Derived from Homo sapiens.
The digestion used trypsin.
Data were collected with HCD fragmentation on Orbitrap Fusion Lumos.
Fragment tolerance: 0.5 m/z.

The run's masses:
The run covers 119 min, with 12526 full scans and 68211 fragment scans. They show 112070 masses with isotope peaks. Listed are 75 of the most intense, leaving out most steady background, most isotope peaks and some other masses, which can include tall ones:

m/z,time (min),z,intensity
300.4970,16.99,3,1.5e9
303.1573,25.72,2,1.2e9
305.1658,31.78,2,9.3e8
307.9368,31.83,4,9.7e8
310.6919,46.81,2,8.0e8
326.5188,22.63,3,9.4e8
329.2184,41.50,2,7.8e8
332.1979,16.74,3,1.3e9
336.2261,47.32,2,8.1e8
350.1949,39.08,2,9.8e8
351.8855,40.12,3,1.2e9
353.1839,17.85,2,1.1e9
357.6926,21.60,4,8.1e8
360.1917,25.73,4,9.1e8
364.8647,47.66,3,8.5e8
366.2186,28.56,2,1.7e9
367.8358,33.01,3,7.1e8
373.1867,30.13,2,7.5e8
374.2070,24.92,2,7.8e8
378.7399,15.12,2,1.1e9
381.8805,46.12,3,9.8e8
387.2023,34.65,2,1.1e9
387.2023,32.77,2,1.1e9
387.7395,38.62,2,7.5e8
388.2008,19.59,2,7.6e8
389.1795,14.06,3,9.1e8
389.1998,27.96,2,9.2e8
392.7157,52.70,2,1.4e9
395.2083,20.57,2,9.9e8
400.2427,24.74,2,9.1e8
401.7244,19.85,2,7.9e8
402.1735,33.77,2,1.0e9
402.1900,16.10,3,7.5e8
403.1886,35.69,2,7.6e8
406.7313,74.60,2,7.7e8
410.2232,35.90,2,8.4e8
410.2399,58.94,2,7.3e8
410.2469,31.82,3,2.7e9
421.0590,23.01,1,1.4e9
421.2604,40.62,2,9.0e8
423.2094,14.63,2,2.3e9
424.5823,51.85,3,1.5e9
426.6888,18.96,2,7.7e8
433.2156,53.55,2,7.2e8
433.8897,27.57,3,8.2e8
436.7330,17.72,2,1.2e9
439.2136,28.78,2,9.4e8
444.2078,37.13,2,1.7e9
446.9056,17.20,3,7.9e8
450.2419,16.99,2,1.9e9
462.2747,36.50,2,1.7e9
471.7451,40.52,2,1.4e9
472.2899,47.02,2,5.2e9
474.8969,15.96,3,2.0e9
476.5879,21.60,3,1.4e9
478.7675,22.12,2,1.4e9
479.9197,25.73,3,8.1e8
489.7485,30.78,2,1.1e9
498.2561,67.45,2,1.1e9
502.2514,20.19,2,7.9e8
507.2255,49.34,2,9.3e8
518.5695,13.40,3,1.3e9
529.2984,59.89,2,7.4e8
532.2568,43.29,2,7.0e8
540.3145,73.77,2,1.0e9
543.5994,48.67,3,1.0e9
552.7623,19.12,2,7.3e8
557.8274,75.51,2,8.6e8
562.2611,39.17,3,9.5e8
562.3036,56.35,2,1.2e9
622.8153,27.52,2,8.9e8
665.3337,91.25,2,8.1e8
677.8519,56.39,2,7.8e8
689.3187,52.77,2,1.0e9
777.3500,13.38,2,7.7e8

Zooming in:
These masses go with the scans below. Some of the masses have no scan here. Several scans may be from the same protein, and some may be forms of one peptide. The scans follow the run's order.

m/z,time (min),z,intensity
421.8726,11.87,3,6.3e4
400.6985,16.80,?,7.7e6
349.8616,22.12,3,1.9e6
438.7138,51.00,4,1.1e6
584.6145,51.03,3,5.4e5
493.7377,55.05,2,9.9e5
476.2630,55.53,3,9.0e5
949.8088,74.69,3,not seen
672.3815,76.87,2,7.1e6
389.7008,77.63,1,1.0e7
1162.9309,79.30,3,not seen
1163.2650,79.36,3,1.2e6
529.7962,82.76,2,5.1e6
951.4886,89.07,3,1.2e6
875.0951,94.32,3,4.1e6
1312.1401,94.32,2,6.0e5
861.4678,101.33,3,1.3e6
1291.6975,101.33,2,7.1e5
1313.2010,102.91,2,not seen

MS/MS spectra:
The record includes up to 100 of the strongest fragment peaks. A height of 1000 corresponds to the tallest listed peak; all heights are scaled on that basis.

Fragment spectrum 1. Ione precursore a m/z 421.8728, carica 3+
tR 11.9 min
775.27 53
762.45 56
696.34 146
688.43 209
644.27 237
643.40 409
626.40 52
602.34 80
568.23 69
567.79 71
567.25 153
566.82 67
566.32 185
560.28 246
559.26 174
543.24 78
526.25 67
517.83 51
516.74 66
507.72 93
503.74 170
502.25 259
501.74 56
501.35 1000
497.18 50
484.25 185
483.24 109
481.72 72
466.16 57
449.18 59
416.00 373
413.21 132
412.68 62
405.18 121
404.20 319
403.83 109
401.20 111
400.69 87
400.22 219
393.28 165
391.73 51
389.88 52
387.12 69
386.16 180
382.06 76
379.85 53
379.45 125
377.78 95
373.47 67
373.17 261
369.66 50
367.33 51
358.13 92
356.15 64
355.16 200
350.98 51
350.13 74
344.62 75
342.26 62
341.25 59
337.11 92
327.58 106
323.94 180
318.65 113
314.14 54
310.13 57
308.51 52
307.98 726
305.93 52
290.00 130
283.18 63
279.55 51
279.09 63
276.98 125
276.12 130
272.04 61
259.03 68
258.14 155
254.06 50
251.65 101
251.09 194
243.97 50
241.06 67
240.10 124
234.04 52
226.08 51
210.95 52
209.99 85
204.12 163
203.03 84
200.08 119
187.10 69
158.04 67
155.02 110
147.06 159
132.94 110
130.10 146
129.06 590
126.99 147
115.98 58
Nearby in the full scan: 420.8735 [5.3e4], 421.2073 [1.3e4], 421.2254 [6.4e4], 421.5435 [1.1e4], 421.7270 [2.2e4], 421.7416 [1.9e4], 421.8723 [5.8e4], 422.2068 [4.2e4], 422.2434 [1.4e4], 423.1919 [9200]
Peptide: EKDEC(cam)TPTRK
Estimated confidence: 99%
Alternatives: nothing close
Protein: U2 snRNP-associated SURP motif-containing protein (U2SURP, O15042)
Fragment ions:
m/z 129.06: y1-H2O
m/z 147.06: y1
m/z 240.10: b2-H2O
m/z 251.65: b4^2 or y4^2
m/z 258.14: b2
m/z 355.16: b3-H2O
m/z 404.20: y3
m/z 405.18: y3 iso1
m/z 416.00: precursor-H2O^3
m/z 484.25: b4-H2O or y4-NH3
m/z 501.35: y4
m/z 503.74: y8^2
m/z 567.79: y9^2
m/z 602.34: y5
m/z 762.45: y6

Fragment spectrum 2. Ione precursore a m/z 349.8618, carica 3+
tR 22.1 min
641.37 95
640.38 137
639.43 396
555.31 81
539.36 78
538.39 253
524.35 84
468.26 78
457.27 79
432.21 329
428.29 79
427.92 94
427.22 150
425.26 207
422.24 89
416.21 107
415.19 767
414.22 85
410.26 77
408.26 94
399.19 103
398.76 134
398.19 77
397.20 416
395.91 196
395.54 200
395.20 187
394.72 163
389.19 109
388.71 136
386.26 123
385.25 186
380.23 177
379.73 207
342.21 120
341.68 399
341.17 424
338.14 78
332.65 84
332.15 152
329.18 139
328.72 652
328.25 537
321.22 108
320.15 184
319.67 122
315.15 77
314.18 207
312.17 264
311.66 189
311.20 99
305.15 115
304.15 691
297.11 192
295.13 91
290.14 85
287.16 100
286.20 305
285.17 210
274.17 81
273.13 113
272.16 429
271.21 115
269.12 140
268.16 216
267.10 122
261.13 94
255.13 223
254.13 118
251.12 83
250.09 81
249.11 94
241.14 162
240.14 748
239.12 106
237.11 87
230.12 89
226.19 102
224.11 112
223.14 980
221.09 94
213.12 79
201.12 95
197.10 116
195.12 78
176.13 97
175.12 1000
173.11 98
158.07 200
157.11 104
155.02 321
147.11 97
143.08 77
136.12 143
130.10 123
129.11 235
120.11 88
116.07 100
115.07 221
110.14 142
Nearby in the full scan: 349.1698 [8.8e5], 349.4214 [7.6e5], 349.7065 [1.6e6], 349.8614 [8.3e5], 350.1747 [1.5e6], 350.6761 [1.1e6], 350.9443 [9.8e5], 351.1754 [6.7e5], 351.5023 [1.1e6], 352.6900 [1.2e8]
Peptide: AAEHTLLHR
Estimated confidence: 99%
Alternatives: nothing close
Protein: 3'-5' exoribonuclease HELZ2 (HELZ2, Q9BYK8)
Fragment ions:
m/z 110.14: immonium H
m/z 115.07: a2
m/z 143.08: b2
m/z 175.12: y1
m/z 213.12: y3^2
m/z 272.16: b3
m/z 312.17: y2
m/z 388.71: y6^2
m/z 408.26: y3-NH3
m/z 425.26: y3
m/z 538.39: y4
m/z 539.36: y4 iso1
m/z 639.43: y5
m/z 640.38: y5 iso1

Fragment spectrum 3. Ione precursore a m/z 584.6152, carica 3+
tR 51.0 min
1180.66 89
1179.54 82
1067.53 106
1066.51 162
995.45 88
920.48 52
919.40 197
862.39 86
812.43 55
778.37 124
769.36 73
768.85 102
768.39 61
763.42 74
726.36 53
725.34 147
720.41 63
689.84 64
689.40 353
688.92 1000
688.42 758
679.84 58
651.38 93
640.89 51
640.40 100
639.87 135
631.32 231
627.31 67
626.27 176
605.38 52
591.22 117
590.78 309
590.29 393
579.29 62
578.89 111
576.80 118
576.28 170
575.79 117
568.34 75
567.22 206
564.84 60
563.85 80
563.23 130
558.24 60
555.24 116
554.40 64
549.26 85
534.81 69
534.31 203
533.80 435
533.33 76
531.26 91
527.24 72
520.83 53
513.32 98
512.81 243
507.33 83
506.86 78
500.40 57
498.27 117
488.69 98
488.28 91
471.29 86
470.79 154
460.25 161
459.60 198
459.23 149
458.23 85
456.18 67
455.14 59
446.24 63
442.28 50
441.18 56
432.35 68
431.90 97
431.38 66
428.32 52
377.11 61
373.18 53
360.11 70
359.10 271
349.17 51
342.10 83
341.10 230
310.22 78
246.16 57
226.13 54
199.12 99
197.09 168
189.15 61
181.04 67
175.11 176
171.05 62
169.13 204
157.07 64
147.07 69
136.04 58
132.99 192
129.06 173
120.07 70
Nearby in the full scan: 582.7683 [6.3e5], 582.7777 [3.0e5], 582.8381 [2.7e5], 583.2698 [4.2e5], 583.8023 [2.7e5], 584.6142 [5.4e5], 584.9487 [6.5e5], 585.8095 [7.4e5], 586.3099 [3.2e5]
Peptide: ESC(cam)PVIFGHVQGHER
Estimated confidence: 99%
Alternatives: nothing close
Protein: 3'-5' exoribonuclease HELZ2 (HELZ2, Q9BYK8)
Fragment ions:
m/z 120.07: immonium F
m/z 157.07: y1-H2O
m/z 175.11: y1
m/z 199.12: b2-H2O
m/z 349.17: a3
m/z 359.10: b3-H2O
m/z 360.11: b3-H2O iso1
m/z 377.11: b3
m/z 431.90: y7^2
m/z 441.18: y3
m/z 456.18: b4-H2O
m/z 460.25: y8^2
m/z 498.27: y4
m/z 512.81: y13^3
m/z 533.80: y9^2
m/z 563.85: b10^2
m/z 578.89: precursor-H2O^3
m/z 590.29: y10^2
m/z 626.27: y5
m/z 627.31: y5 iso1
m/z 639.87: y11^2
m/z 688.42: y12^2
m/z 725.34: y6
m/z 726.36: y6 iso1
m/z 768.85: y13^2
m/z 862.39: y7
m/z 919.40: y8
m/z 920.48: y8 iso1
m/z 1066.51: y9
m/z 1067.53: y9 iso1
m/z 1179.54: y10

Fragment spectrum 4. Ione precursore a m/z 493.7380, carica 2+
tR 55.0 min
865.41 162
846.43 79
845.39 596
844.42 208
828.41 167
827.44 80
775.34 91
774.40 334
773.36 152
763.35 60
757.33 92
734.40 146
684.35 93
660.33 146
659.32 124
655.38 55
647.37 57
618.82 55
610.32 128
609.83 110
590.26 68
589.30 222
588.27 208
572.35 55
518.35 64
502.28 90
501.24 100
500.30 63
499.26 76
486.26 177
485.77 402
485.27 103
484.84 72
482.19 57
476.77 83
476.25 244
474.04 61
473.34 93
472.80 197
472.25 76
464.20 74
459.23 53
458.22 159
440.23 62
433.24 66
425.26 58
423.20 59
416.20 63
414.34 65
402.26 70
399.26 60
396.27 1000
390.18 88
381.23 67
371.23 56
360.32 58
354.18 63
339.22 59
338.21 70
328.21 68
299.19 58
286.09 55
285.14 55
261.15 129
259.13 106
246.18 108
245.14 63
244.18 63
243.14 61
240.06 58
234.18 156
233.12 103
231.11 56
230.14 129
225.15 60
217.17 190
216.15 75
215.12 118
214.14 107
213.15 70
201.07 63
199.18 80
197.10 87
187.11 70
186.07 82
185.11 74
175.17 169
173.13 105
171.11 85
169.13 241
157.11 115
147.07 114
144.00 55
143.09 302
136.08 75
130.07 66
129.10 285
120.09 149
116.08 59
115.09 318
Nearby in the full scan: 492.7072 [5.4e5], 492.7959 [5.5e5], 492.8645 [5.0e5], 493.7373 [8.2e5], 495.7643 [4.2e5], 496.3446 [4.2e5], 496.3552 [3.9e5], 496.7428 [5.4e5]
Peptide: (carb)-VANASYYR
Estimated confidence: 85%
Alternatives: nothing close
Protein: U2 snRNP-associated SURP motif-containing protein (U2SURP, O15042)
Fragment ions:
m/z 115.09: a1
m/z 136.08: immonium Y
m/z 143.09: b1
m/z 157.11: y1-H2O
m/z 175.17: y1
m/z 186.07: a2
m/z 214.14: b2
m/z 328.21: b3
m/z 338.21: y2
m/z 371.23: a4
m/z 381.23: b4-H2O
m/z 399.26: b4
m/z 458.22: a5
m/z 486.26: b5
m/z 501.24: y3
m/z 588.27: y4
m/z 659.32: y5
m/z 773.36: y6
m/z 844.42: y7

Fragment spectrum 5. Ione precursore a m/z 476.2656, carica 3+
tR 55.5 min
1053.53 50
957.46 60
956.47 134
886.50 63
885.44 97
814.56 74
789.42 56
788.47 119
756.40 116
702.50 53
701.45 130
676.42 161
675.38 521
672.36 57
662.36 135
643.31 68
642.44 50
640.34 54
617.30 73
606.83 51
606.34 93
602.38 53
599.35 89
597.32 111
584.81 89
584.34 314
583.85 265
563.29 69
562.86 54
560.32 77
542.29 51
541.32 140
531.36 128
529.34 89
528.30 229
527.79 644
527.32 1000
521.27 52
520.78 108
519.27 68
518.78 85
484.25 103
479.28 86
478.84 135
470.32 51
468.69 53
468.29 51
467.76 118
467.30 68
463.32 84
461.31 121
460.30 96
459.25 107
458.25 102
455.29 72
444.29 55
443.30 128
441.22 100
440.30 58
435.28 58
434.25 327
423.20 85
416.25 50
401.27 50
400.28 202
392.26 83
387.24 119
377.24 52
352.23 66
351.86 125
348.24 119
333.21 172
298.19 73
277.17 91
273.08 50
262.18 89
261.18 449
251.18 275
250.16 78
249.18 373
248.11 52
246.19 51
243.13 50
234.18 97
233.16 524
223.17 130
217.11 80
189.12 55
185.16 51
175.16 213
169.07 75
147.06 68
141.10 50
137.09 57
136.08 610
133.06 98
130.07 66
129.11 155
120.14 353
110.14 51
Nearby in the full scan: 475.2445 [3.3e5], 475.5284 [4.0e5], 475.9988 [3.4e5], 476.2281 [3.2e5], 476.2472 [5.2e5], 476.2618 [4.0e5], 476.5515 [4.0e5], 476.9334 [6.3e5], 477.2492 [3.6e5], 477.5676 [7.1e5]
Peptide: FLLPAENNKPQR
Estimated confidence: 99%
Alternatives: nothing close
Protein: Mitochondrial mRNA pseudouridine synthase RPUSD3 (RPUSD3, Q6P087)
Fragment ions:
m/z 120.14: immonium F
m/z 175.16: y1
m/z 233.16: a2
m/z 243.13: b2-H2O
m/z 261.18: b2
m/z 400.28: y3
m/z 401.27: y3 iso1
m/z 434.25: y7-H2O^2
m/z 441.22: b8-H2O^2
m/z 443.30: y7^2 or a4
m/z 478.84: y8^2
m/z 527.32: y9^2
m/z 528.30: y4
m/z 529.34: y4 iso1
m/z 562.86: b10^2
m/z 583.85: y10^2
m/z 640.34: y11^2
m/z 642.44: y5
m/z 756.40: y6
m/z 885.44: y7
m/z 886.50: y7 iso1
m/z 956.47: y8
m/z 957.46: y8 iso1
m/z 1053.53: y9

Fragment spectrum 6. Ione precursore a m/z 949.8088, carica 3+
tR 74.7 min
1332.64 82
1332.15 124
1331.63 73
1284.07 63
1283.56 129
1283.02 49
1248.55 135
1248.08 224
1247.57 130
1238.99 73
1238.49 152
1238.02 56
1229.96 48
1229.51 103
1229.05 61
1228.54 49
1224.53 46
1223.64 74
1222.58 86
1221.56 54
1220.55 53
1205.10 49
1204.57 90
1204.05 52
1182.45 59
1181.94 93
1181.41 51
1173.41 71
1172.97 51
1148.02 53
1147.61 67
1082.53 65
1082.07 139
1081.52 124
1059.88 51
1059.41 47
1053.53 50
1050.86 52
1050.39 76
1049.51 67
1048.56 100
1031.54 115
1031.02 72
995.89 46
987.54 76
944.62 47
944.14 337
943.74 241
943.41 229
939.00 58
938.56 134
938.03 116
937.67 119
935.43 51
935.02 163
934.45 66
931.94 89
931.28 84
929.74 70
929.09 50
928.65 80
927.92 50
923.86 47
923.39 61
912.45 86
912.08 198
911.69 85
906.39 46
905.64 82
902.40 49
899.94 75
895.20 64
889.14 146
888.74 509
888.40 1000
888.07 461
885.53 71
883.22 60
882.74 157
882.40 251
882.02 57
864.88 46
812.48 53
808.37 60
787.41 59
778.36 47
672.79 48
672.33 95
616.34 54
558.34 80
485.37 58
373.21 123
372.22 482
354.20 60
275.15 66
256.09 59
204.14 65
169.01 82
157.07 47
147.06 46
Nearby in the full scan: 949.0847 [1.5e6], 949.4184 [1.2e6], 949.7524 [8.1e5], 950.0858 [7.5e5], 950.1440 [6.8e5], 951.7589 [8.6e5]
Peptide: LAPASNMTSQRPVSSTGINFDNPSVQK as its M+1 isotope
Estimated confidence: 80%
Alternatives: nothing close
Protein: Nuclear receptor coactivator 5 (NCOA5, Q9HCD5), if the peptide is right
Fragment ions:
m/z 147.06: y1
m/z 157.07: a2
m/z 275.15: y2
m/z 558.34: y5
m/z 672.33: y6
m/z 787.41: y7
m/z 888.40: y25^3
m/z 899.94: b18^2
m/z 912.08: y26^3
m/z 934.45: y8
m/z 943.74: precursor-H2O^3
m/z 987.54: y18^2
m/z 1048.56: y9
m/z 1049.51: y9 iso1
m/z 1081.52: y20^2
m/z 1204.57: y22^2
m/z 1248.08: y23^2
m/z 1283.56: y24^2
m/z 1331.63: y25^2

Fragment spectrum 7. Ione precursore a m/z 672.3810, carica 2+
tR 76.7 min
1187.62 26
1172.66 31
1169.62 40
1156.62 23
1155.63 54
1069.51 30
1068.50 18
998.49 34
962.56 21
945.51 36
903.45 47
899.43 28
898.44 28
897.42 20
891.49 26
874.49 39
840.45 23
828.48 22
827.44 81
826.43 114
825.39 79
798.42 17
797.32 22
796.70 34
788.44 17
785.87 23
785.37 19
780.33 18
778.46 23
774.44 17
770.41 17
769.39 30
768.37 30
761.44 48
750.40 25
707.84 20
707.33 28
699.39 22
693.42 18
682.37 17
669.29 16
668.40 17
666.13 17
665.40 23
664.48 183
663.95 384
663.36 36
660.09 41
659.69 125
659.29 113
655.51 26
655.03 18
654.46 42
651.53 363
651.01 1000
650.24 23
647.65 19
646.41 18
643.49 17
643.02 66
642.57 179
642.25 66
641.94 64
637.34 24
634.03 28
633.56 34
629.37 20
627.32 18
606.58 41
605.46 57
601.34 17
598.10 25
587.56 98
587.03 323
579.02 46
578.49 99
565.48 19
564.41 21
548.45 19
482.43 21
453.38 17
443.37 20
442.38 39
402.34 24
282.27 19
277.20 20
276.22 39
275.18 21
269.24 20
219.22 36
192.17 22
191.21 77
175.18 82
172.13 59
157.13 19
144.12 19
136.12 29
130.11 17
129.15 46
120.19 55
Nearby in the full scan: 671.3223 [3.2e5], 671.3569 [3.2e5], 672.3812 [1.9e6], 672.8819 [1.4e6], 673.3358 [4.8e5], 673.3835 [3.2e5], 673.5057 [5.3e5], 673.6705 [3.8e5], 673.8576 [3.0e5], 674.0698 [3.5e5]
Peptide: (carb)-QPLALNVAYRR
Estimated confidence: 90%
Alternatives: nothing close
Protein: Interleukin enhancer-binding factor 2 (ILF2, Q12905)
Fragment ions:
m/z 136.12: immonium Y
m/z 172.13: b1
m/z 175.18: y1
m/z 269.24: b2
m/z 587.03: y10^2
m/z 664.48: y5
m/z 665.40: y5 iso1
m/z 778.46: y6
m/z 874.49: y7-NH3
m/z 891.49: y7
m/z 945.51: y8-NH3
m/z 962.56: y8
m/z 1155.63: y10-NH3
m/z 1156.62: y10-NH3 iso1
m/z 1169.62: b10
m/z 1172.66: y10

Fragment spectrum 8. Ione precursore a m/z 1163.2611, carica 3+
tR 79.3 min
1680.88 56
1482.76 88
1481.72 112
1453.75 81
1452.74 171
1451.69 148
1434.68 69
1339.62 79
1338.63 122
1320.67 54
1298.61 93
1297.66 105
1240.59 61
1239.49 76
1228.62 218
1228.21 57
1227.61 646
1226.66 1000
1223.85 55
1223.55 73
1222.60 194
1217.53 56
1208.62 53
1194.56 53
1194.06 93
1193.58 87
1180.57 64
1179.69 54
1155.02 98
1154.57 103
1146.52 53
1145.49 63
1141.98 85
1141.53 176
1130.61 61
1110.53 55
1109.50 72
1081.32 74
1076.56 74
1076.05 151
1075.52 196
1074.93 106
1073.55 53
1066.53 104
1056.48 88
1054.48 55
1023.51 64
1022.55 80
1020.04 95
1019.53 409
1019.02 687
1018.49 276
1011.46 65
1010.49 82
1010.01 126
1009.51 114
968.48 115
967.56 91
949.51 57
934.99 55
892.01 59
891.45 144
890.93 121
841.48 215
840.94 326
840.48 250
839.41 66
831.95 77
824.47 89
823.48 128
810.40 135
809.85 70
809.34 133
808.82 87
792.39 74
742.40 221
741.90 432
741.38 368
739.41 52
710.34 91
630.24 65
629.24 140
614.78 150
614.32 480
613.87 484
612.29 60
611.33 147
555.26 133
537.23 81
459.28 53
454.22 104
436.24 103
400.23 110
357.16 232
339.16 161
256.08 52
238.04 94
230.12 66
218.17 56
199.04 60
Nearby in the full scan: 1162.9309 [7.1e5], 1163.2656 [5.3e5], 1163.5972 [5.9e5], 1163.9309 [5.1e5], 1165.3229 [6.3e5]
Peptide: TQPSSQPLQSGQVLPSATPTPSAPPTSQQ(deam)ELQAK
Estimated confidence: 50%
Alternatives: TQPSSQPLQSGQVLPSATPTPSAPPTSQ(deam)QELQAK [40%]
The site of the modification is ambiguous.
Protein: Nuclear receptor coactivator 5 (NCOA5, Q9HCD5)
Fragment ions (top candidate):
m/z 218.17: y2
m/z 230.12: b2
m/z 459.28: y4
m/z 611.33: b6-H2O
m/z 614.32: y11^2
m/z 629.24: b6
m/z 630.24: b6 iso1
m/z 741.90: y14^2
m/z 792.39: y15^2
m/z 839.41: b8
m/z 840.94: y16^2
m/z 891.45: y17^2
m/z 949.51: b9-H2O
m/z 967.56: b9
m/z 1010.01: y20-H2O^2
m/z 1019.02: y20^2
m/z 1054.48: b10
m/z 1066.53: y21-H2O^2
m/z 1075.52: y21^2
m/z 1130.61: y10
m/z 1179.69: b24^2
m/z 1208.62: y24-H2O^2
m/z 1217.53: y24^2
m/z 1222.60: b12-NH3
m/z 1223.55: b12-NH3 iso1
m/z 1228.21: b25^2
m/z 1239.49: b12
m/z 1240.59: b12 iso1
m/z 1320.67: b13-H2O
m/z 1338.63: b13
m/z 1339.62: b13 iso1
m/z 1434.68: b14-NH3
m/z 1451.69: b14
m/z 1680.88: y16

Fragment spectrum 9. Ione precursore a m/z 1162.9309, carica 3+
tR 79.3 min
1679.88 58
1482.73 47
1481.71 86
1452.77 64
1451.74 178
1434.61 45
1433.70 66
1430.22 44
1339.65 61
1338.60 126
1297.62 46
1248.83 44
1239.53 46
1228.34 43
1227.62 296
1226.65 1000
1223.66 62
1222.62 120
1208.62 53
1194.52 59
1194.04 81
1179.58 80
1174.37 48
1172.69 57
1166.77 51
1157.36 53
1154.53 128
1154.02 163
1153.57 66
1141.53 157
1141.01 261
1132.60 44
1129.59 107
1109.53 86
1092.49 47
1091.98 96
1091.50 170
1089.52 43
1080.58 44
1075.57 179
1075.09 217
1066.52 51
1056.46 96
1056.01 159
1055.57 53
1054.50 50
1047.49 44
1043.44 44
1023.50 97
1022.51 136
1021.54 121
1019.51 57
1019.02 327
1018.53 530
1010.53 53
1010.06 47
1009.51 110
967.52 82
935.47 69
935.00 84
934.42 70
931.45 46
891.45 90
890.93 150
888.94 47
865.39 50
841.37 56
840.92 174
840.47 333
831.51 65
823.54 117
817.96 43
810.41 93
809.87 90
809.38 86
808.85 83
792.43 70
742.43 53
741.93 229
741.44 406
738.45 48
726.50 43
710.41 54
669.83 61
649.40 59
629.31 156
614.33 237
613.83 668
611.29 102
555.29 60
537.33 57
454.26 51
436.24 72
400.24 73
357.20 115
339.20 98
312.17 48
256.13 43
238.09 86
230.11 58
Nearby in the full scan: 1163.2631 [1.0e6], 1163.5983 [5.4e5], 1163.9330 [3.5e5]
Peptide: TQPSSQPLQSGQVLPSATPTPSAPPTSQQELQAK
Estimated confidence: 90%
Alternatives: nothing close
Protein: Nuclear receptor coactivator 5 (NCOA5, Q9HCD5)
Fragment ions:
m/z 230.11: b2
m/z 611.29: b6-H2O
m/z 613.83: y11^2
m/z 629.31: b6
m/z 649.40: y12^2
m/z 741.44: y14^2
m/z 840.47: y16^2
m/z 890.93: y17^2
m/z 931.45: y8
m/z 967.52: b9
m/z 1009.51: y20-H2O^2
m/z 1018.53: y20^2
m/z 1054.50: b10
m/z 1075.09: y21^2
m/z 1129.59: y10
m/z 1222.62: b12-NH3
m/z 1223.66: b12-NH3 iso1
m/z 1226.65: y11
m/z 1227.62: y11 iso1
m/z 1228.34: b25^2
m/z 1239.53: b12
m/z 1297.62: y12
m/z 1338.60: b13
m/z 1339.65: b13 iso1
m/z 1433.70: b14-H2O
m/z 1434.61: b14-H2O iso1
m/z 1451.74: b14
m/z 1452.77: b14 iso1
m/z 1481.71: y14
m/z 1482.73: y14 iso1
m/z 1679.88: y16

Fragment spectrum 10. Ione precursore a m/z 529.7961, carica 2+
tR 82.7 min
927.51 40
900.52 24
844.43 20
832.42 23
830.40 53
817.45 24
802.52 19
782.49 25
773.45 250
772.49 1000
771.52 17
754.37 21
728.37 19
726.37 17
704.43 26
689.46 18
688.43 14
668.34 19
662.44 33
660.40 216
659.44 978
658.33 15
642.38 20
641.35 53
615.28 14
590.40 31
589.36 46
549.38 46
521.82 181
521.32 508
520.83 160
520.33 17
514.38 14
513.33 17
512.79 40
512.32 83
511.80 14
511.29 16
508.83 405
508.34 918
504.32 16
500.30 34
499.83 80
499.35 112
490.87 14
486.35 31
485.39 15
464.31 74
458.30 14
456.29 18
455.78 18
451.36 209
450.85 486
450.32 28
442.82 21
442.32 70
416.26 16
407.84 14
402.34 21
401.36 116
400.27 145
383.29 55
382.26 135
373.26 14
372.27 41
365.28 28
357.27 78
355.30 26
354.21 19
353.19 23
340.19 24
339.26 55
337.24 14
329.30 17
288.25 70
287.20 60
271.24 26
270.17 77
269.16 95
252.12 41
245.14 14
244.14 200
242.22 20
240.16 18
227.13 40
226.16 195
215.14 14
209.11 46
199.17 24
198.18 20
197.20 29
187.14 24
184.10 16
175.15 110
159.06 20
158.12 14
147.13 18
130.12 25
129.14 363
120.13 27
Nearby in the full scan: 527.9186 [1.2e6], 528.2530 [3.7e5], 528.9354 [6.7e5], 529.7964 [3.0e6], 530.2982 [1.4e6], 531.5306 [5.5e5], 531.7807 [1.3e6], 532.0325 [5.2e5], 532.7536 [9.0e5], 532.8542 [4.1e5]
Peptide: (carb)-DKLEEILR
Estimated confidence: 85%
Alternatives: nothing close
Protein: U2 snRNP-associated SURP motif-containing protein (U2SURP, O15042) (or a close relative)
Fragment ions:
m/z 175.15: y1
m/z 269.16: b2-H2O
m/z 287.20: b2
m/z 288.25: y2
m/z 372.27: a3
m/z 382.26: b3-H2O
m/z 400.27: b3
m/z 401.36: y3
m/z 402.34: y3 iso1
m/z 450.85: y7^2
m/z 512.32: b4-NH3 or y4-H2O
m/z 520.83: precursor-H2O^2
m/z 659.44: y5
m/z 660.40: y5 iso1
m/z 754.37: b6-NH3
m/z 772.49: y6
m/z 773.45: y6 iso1
m/z 900.52: y7

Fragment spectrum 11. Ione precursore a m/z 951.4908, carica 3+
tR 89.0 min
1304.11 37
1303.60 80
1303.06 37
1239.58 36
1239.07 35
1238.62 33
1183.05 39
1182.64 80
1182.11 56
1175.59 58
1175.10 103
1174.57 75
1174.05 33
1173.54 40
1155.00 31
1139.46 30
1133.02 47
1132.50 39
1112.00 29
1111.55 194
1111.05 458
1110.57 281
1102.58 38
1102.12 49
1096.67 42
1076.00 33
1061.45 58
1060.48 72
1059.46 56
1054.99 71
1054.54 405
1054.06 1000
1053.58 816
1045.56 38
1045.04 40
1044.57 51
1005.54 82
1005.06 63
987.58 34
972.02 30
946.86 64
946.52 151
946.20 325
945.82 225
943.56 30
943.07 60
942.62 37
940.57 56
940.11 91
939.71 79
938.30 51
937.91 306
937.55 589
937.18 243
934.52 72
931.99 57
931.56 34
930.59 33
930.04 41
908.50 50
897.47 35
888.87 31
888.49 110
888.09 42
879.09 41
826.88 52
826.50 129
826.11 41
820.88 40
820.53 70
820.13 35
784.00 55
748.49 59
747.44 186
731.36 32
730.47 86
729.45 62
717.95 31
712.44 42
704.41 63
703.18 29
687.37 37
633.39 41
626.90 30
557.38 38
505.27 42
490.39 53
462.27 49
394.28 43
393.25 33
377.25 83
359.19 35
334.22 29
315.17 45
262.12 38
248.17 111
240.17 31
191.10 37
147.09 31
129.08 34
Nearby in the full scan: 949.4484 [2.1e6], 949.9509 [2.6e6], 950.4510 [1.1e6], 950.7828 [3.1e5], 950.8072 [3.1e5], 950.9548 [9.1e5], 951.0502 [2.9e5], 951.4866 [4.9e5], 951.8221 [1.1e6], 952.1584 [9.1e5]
Peptide: (carb)-FADQKNPPNQSSNERPPSLLVIETK
Estimated confidence: 85%
Alternatives: nothing close
Protein: U2 snRNP-associated SURP motif-containing protein (U2SURP, O15042)
Fragment ions:
m/z 147.09: y1
m/z 191.10: b1
m/z 248.17: y2
m/z 262.12: b2
m/z 377.25: y3 or b3
m/z 490.39: y4
m/z 505.27: b4
m/z 633.39: b5
m/z 730.47: b6-NH3
m/z 731.36: b6-NH3 iso1
m/z 747.44: b6
m/z 888.49: y24^3
m/z 945.82: precursor-H2O^3
m/z 1005.54: y18^2
m/z 1054.06: y19^2
m/z 1096.67: y10
m/z 1111.05: y20^2
m/z 1175.10: y21^2

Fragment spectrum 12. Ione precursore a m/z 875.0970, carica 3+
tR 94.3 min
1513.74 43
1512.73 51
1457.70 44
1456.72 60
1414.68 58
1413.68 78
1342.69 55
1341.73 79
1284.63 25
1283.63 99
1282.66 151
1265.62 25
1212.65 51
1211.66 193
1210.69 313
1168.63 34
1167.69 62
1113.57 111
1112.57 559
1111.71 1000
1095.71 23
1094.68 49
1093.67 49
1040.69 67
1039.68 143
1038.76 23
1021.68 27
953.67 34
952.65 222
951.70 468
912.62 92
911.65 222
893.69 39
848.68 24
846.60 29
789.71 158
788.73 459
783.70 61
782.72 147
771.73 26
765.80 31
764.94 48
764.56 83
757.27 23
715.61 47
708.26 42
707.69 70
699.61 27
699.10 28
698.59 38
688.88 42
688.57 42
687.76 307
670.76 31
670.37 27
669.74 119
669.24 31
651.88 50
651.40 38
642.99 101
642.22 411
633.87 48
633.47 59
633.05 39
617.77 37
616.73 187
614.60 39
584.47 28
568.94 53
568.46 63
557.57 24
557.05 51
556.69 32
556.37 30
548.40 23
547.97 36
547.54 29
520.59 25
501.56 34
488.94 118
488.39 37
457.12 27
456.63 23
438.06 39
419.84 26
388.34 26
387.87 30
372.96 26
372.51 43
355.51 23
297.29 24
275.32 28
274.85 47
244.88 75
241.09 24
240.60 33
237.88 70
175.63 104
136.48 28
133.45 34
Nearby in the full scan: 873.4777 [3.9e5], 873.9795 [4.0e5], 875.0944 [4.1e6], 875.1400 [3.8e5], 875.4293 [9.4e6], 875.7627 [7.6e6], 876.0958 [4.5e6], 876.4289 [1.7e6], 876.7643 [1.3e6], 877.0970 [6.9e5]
Peptide: VHTVMTLEQQDMVC(cam)YTAQTLVR
Estimated confidence: 99%
Alternatives: nothing close
Protein: Interleukin enhancer-binding factor 2 (ILF2, Q12905)
Fragment ions:
m/z 488.39: y4
m/z 568.46: b5
m/z 616.73: y5
m/z 617.77: y5 iso1
m/z 642.22: b11^2
m/z 669.74: b6 or y6-H2O
m/z 687.76: y6
m/z 688.57: y6 iso1
m/z 707.69: b12^2
m/z 757.27: b13^2
m/z 764.56: b7-H2O
m/z 782.72: b7
m/z 783.70: b7 iso1
m/z 788.73: y7
m/z 789.71: y7 iso1
m/z 893.69: b8-H2O
m/z 911.65: b8
m/z 912.62: b8 iso1
m/z 951.70: y8
m/z 952.65: y8 iso1
m/z 1021.68: b9-H2O
m/z 1039.68: b9
m/z 1040.69: b9 iso1
m/z 1093.67: y9-H2O
m/z 1111.71: y9
m/z 1112.57: y9 iso1
m/z 1167.69: b10
m/z 1168.63: b10 iso1
m/z 1210.69: y10
m/z 1211.66: y10 iso1
m/z 1282.66: b11
m/z 1283.63: b11 iso1
m/z 1341.73: y11
m/z 1342.69: y11 iso1
m/z 1413.68: b12
m/z 1414.68: b12 iso1
m/z 1456.72: y12
m/z 1457.70: y12 iso1

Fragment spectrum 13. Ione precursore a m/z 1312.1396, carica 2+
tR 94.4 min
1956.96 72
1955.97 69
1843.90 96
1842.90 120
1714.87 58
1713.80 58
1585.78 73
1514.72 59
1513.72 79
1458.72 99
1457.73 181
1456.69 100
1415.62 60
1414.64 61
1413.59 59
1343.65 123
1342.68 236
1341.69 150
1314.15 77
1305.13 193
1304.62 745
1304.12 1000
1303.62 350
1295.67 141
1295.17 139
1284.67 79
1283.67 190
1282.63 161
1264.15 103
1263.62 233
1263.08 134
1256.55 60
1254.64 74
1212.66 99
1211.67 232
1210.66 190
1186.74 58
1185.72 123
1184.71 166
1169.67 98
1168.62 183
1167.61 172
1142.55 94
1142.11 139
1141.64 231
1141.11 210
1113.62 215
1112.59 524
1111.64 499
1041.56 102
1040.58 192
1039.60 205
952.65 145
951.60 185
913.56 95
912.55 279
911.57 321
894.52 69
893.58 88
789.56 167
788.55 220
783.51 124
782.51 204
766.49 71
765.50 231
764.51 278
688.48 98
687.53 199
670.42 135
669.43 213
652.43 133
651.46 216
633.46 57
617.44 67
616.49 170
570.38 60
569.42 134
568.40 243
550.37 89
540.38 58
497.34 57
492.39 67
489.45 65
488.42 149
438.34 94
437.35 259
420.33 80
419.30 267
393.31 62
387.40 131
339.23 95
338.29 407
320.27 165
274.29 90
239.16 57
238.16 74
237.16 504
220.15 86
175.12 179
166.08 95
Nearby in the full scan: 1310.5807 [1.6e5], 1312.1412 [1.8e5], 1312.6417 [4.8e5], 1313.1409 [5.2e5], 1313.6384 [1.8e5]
Same neutral mass as scan 12, in a different charge state and at about the same time. Shared peaks include that scan's y5, y6, y7, y8, y9, y10, y11 and y12.
Peptide: VHTVMTLEQQDMVC(cam)YTAQTLVR
Estimated confidence: 99%
Alternatives: nothing close
Protein: Interleukin enhancer-binding factor 2 (ILF2, Q12905)
Fragment ions:
m/z 175.12: y1
m/z 237.16: b2
m/z 274.29: y2
m/z 320.27: b3-H2O
m/z 338.29: b3
m/z 387.40: y3
m/z 419.30: b4-H2O
m/z 437.35: b4
m/z 438.34: b4 iso1
m/z 488.42: y4
m/z 489.45: y4 iso1
m/z 540.38: a5
m/z 550.37: b5-H2O
m/z 568.40: b5
m/z 616.49: y5
m/z 617.44: y5 iso1
m/z 651.46: b6-H2O
m/z 669.43: b6
m/z 687.53: y6
m/z 688.48: y6 iso1
m/z 764.51: b7-H2O
m/z 782.51: b7
m/z 783.51: b7 iso1
m/z 788.55: y7
m/z 893.58: b8-H2O
m/z 911.57: b8
m/z 951.60: y8
m/z 1039.60: b9
m/z 1111.64: y9
m/z 1167.61: b10
m/z 1210.66: y10
m/z 1254.64: a11
m/z 1282.63: b11
m/z 1303.62: precursor-H2O^2
m/z 1304.12: precursor-NH3^2
m/z 1341.69: y11
m/z 1413.59: b12
m/z 1414.64: b12 iso1
m/z 1456.69: y12

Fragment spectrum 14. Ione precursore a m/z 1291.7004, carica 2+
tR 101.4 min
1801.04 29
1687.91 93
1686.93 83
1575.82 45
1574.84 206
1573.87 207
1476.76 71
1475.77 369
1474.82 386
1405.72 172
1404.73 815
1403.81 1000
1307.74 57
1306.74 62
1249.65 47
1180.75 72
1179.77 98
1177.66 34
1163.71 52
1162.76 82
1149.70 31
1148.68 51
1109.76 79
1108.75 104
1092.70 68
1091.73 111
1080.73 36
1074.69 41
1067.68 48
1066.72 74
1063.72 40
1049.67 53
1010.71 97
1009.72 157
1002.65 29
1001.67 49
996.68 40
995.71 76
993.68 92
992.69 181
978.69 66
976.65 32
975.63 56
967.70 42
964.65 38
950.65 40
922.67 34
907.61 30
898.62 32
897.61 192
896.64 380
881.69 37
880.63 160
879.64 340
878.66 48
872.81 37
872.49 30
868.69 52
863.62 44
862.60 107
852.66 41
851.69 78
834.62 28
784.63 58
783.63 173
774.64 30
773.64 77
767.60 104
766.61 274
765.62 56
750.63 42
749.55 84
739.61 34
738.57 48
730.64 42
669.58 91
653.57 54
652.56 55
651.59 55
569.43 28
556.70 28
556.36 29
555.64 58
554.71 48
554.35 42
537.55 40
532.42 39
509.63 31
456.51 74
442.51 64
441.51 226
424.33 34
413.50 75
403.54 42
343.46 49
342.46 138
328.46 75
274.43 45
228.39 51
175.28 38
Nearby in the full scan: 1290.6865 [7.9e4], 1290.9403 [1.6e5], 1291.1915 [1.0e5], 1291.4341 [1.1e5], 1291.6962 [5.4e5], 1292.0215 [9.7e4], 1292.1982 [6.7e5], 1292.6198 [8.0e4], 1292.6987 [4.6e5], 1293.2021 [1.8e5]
Peptide: INNVIDNLIVAPGTFEVQIEEVR
Estimated confidence: 99%
Alternatives: nothing close
Protein: Interleukin enhancer-binding factor 2 (ILF2, Q12905)
Fragment ions:
m/z 175.28: y1
m/z 228.39: b2
m/z 274.43: y2
m/z 342.46: b3
m/z 424.33: b4-NH3
m/z 441.51: b4
m/z 442.51: b4 iso1
m/z 532.42: y4
m/z 537.55: b5-NH3
m/z 554.35: b5
m/z 651.59: b6-H2O
m/z 652.56: b6-NH3
m/z 669.58: b6
m/z 765.62: b7-H2O
m/z 766.61: b7-NH3
m/z 767.60: b7-NH3 iso1
m/z 773.64: y6
m/z 774.64: y6 iso1
m/z 783.63: b7
m/z 784.63: b7 iso1
m/z 868.69: a8
m/z 872.49: y7
m/z 878.66: b8-H2O
m/z 879.64: b8-NH3
m/z 880.63: b8-NH3 iso1
m/z 896.64: b8
m/z 897.61: b8 iso1
m/z 992.69: b9-NH3
m/z 993.68: b9-NH3 iso1
m/z 1001.67: y8
m/z 1002.65: y8 iso1
m/z 1009.72: b9
m/z 1010.71: b9 iso1
m/z 1080.73: a10
m/z 1091.73: b10-NH3
m/z 1092.70: b10-NH3 iso1
m/z 1108.75: b10
m/z 1109.76: b10 iso1
m/z 1148.68: y9
m/z 1149.70: y9 iso1
m/z 1162.76: b11-NH3
m/z 1163.71: b11-NH3 iso1
m/z 1179.77: b11
m/z 1180.75: b11 iso1
m/z 1249.65: y10
m/z 1306.74: y11
m/z 1307.74: y11 iso1
m/z 1403.81: y12
m/z 1404.73: y12 iso1
m/z 1474.82: y13
m/z 1475.77: y13 iso1
m/z 1573.87: y14
m/z 1574.84: y14 iso1
m/z 1686.93: y15
m/z 1687.91: y15 iso1

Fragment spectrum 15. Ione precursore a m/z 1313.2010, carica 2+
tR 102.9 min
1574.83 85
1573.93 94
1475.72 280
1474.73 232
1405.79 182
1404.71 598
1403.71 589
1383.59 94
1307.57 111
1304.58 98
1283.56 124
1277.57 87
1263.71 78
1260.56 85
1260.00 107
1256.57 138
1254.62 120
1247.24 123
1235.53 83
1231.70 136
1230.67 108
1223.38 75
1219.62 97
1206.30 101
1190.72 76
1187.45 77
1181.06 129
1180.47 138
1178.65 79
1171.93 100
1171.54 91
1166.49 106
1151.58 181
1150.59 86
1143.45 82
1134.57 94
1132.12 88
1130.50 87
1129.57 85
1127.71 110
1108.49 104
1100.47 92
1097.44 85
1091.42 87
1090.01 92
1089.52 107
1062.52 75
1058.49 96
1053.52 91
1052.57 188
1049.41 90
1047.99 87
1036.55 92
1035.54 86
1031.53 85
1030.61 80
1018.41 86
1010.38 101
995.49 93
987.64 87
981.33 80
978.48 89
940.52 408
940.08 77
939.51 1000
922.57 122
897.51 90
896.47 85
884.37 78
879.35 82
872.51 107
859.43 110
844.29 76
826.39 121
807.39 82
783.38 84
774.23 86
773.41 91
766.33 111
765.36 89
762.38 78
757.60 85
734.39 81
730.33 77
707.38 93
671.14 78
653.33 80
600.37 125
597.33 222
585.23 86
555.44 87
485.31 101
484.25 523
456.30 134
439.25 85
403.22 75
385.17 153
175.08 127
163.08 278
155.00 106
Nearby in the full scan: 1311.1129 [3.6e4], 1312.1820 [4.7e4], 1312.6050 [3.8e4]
Against scan 14, this peptide measures about 43.00 Da heavier. Shared peaks include that scan's y1, y6, y7, y12, y13 and y14. Shifted by that mass: that scan's b3 to 385.17, b4 to 484.25, b5 to 597.33, b7 to 826.39, b8 to 939.51.
Peptide: (carb)-INNVIDNLIVAPGTFEVQIEEVR
Estimated confidence: 85%
Alternatives: nothing close
Protein: Interleukin enhancer-binding factor 2 (ILF2, Q12905)
Fragment ions:
m/z 175.08: y1
m/z 385.17: b3
m/z 403.22: y3
m/z 456.30: a4
m/z 484.25: b4
m/z 485.31: b4 iso1
m/z 597.33: b5
m/z 773.41: y6
m/z 826.39: b7
m/z 844.29: y15^2
m/z 872.51: y7
m/z 939.51: b8
m/z 1035.54: b9-NH3
m/z 1052.57: b9
m/z 1053.52: b9 iso1
m/z 1062.52: y19-H2O^2
m/z 1134.57: b10-NH3
m/z 1151.58: b10
m/z 1403.71: y12
m/z 1404.71: y12 iso1
m/z 1474.73: y13
m/z 1573.93: y14
m/z 1574.83: y14 iso1

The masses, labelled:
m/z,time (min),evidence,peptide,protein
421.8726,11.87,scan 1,EKDEC(cam)TPTRK,U2SURP
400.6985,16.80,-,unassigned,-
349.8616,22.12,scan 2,AAEHTLLHR,HELZ2
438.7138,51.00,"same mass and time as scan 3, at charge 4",ESC(cam)PVIFGHVQGHER,HELZ2
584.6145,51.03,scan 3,ESC(cam)PVIFGHVQGHER,HELZ2
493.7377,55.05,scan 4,(carb)-VANASYYR,U2SURP
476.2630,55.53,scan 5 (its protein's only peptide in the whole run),FLLPAENNKPQR,RPUSD3 (rests on one peptide)
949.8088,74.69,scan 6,LAPASNMTSQRPVSSTGINFDNPSVQK as its M+1 isotope (uncertain),"NCOA5, if the peptide is right"
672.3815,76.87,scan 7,(carb)-QPLALNVAYRR,ILF2
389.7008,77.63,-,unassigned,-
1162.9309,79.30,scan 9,TQPSSQPLQSGQVLPSATPTPSAPPTSQQELQAK,NCOA5
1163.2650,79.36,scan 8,TQPSSQPLQSGQVLPSATPTPSAPPTSQQ(deam)ELQAK (site uncertain),NCOA5
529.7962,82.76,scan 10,(carb)-DKLEEILR,U2SURP (or a close relative)
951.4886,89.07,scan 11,(carb)-FADQKNPPNQSSNERPPSLLVIETK,U2SURP
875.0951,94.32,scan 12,VHTVMTLEQQDMVC(cam)YTAQTLVR,ILF2
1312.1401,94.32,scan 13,VHTVMTLEQQDMVC(cam)YTAQTLVR,ILF2
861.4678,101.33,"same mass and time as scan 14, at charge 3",INNVIDNLIVAPGTFEVQIEEVR,ILF2
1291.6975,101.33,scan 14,INNVIDNLIVAPGTFEVQIEEVR,ILF2
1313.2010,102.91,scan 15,(carb)-INNVIDNLIVAPGTFEVQIEEVR,ILF2

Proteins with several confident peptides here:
- Scans 1, 4, 10 and 11: 4 peptides of U2 snRNP-associated SURP motif-containing protein (U2SURP, O15042). These scans cover residues 164-188, 540-547, 609-616 and 914-923 of its 1029 residues. 1 of the peptides could also come from a close relative.
- Scans 2 and 3: 2 peptides of 3'-5' exoribonuclease HELZ2 (HELZ2, Q9BYK8). These scans cover residues 958-966 and 2710-2724 of its 2896 residues.
- Scans 7, 12, 13, 14 and 15: 3 peptides of Interleukin enhancer-binding factor 2 (ILF2, Q12905). These scans cover residues 81-103, 260-270 and 298-319 of its 390 residues.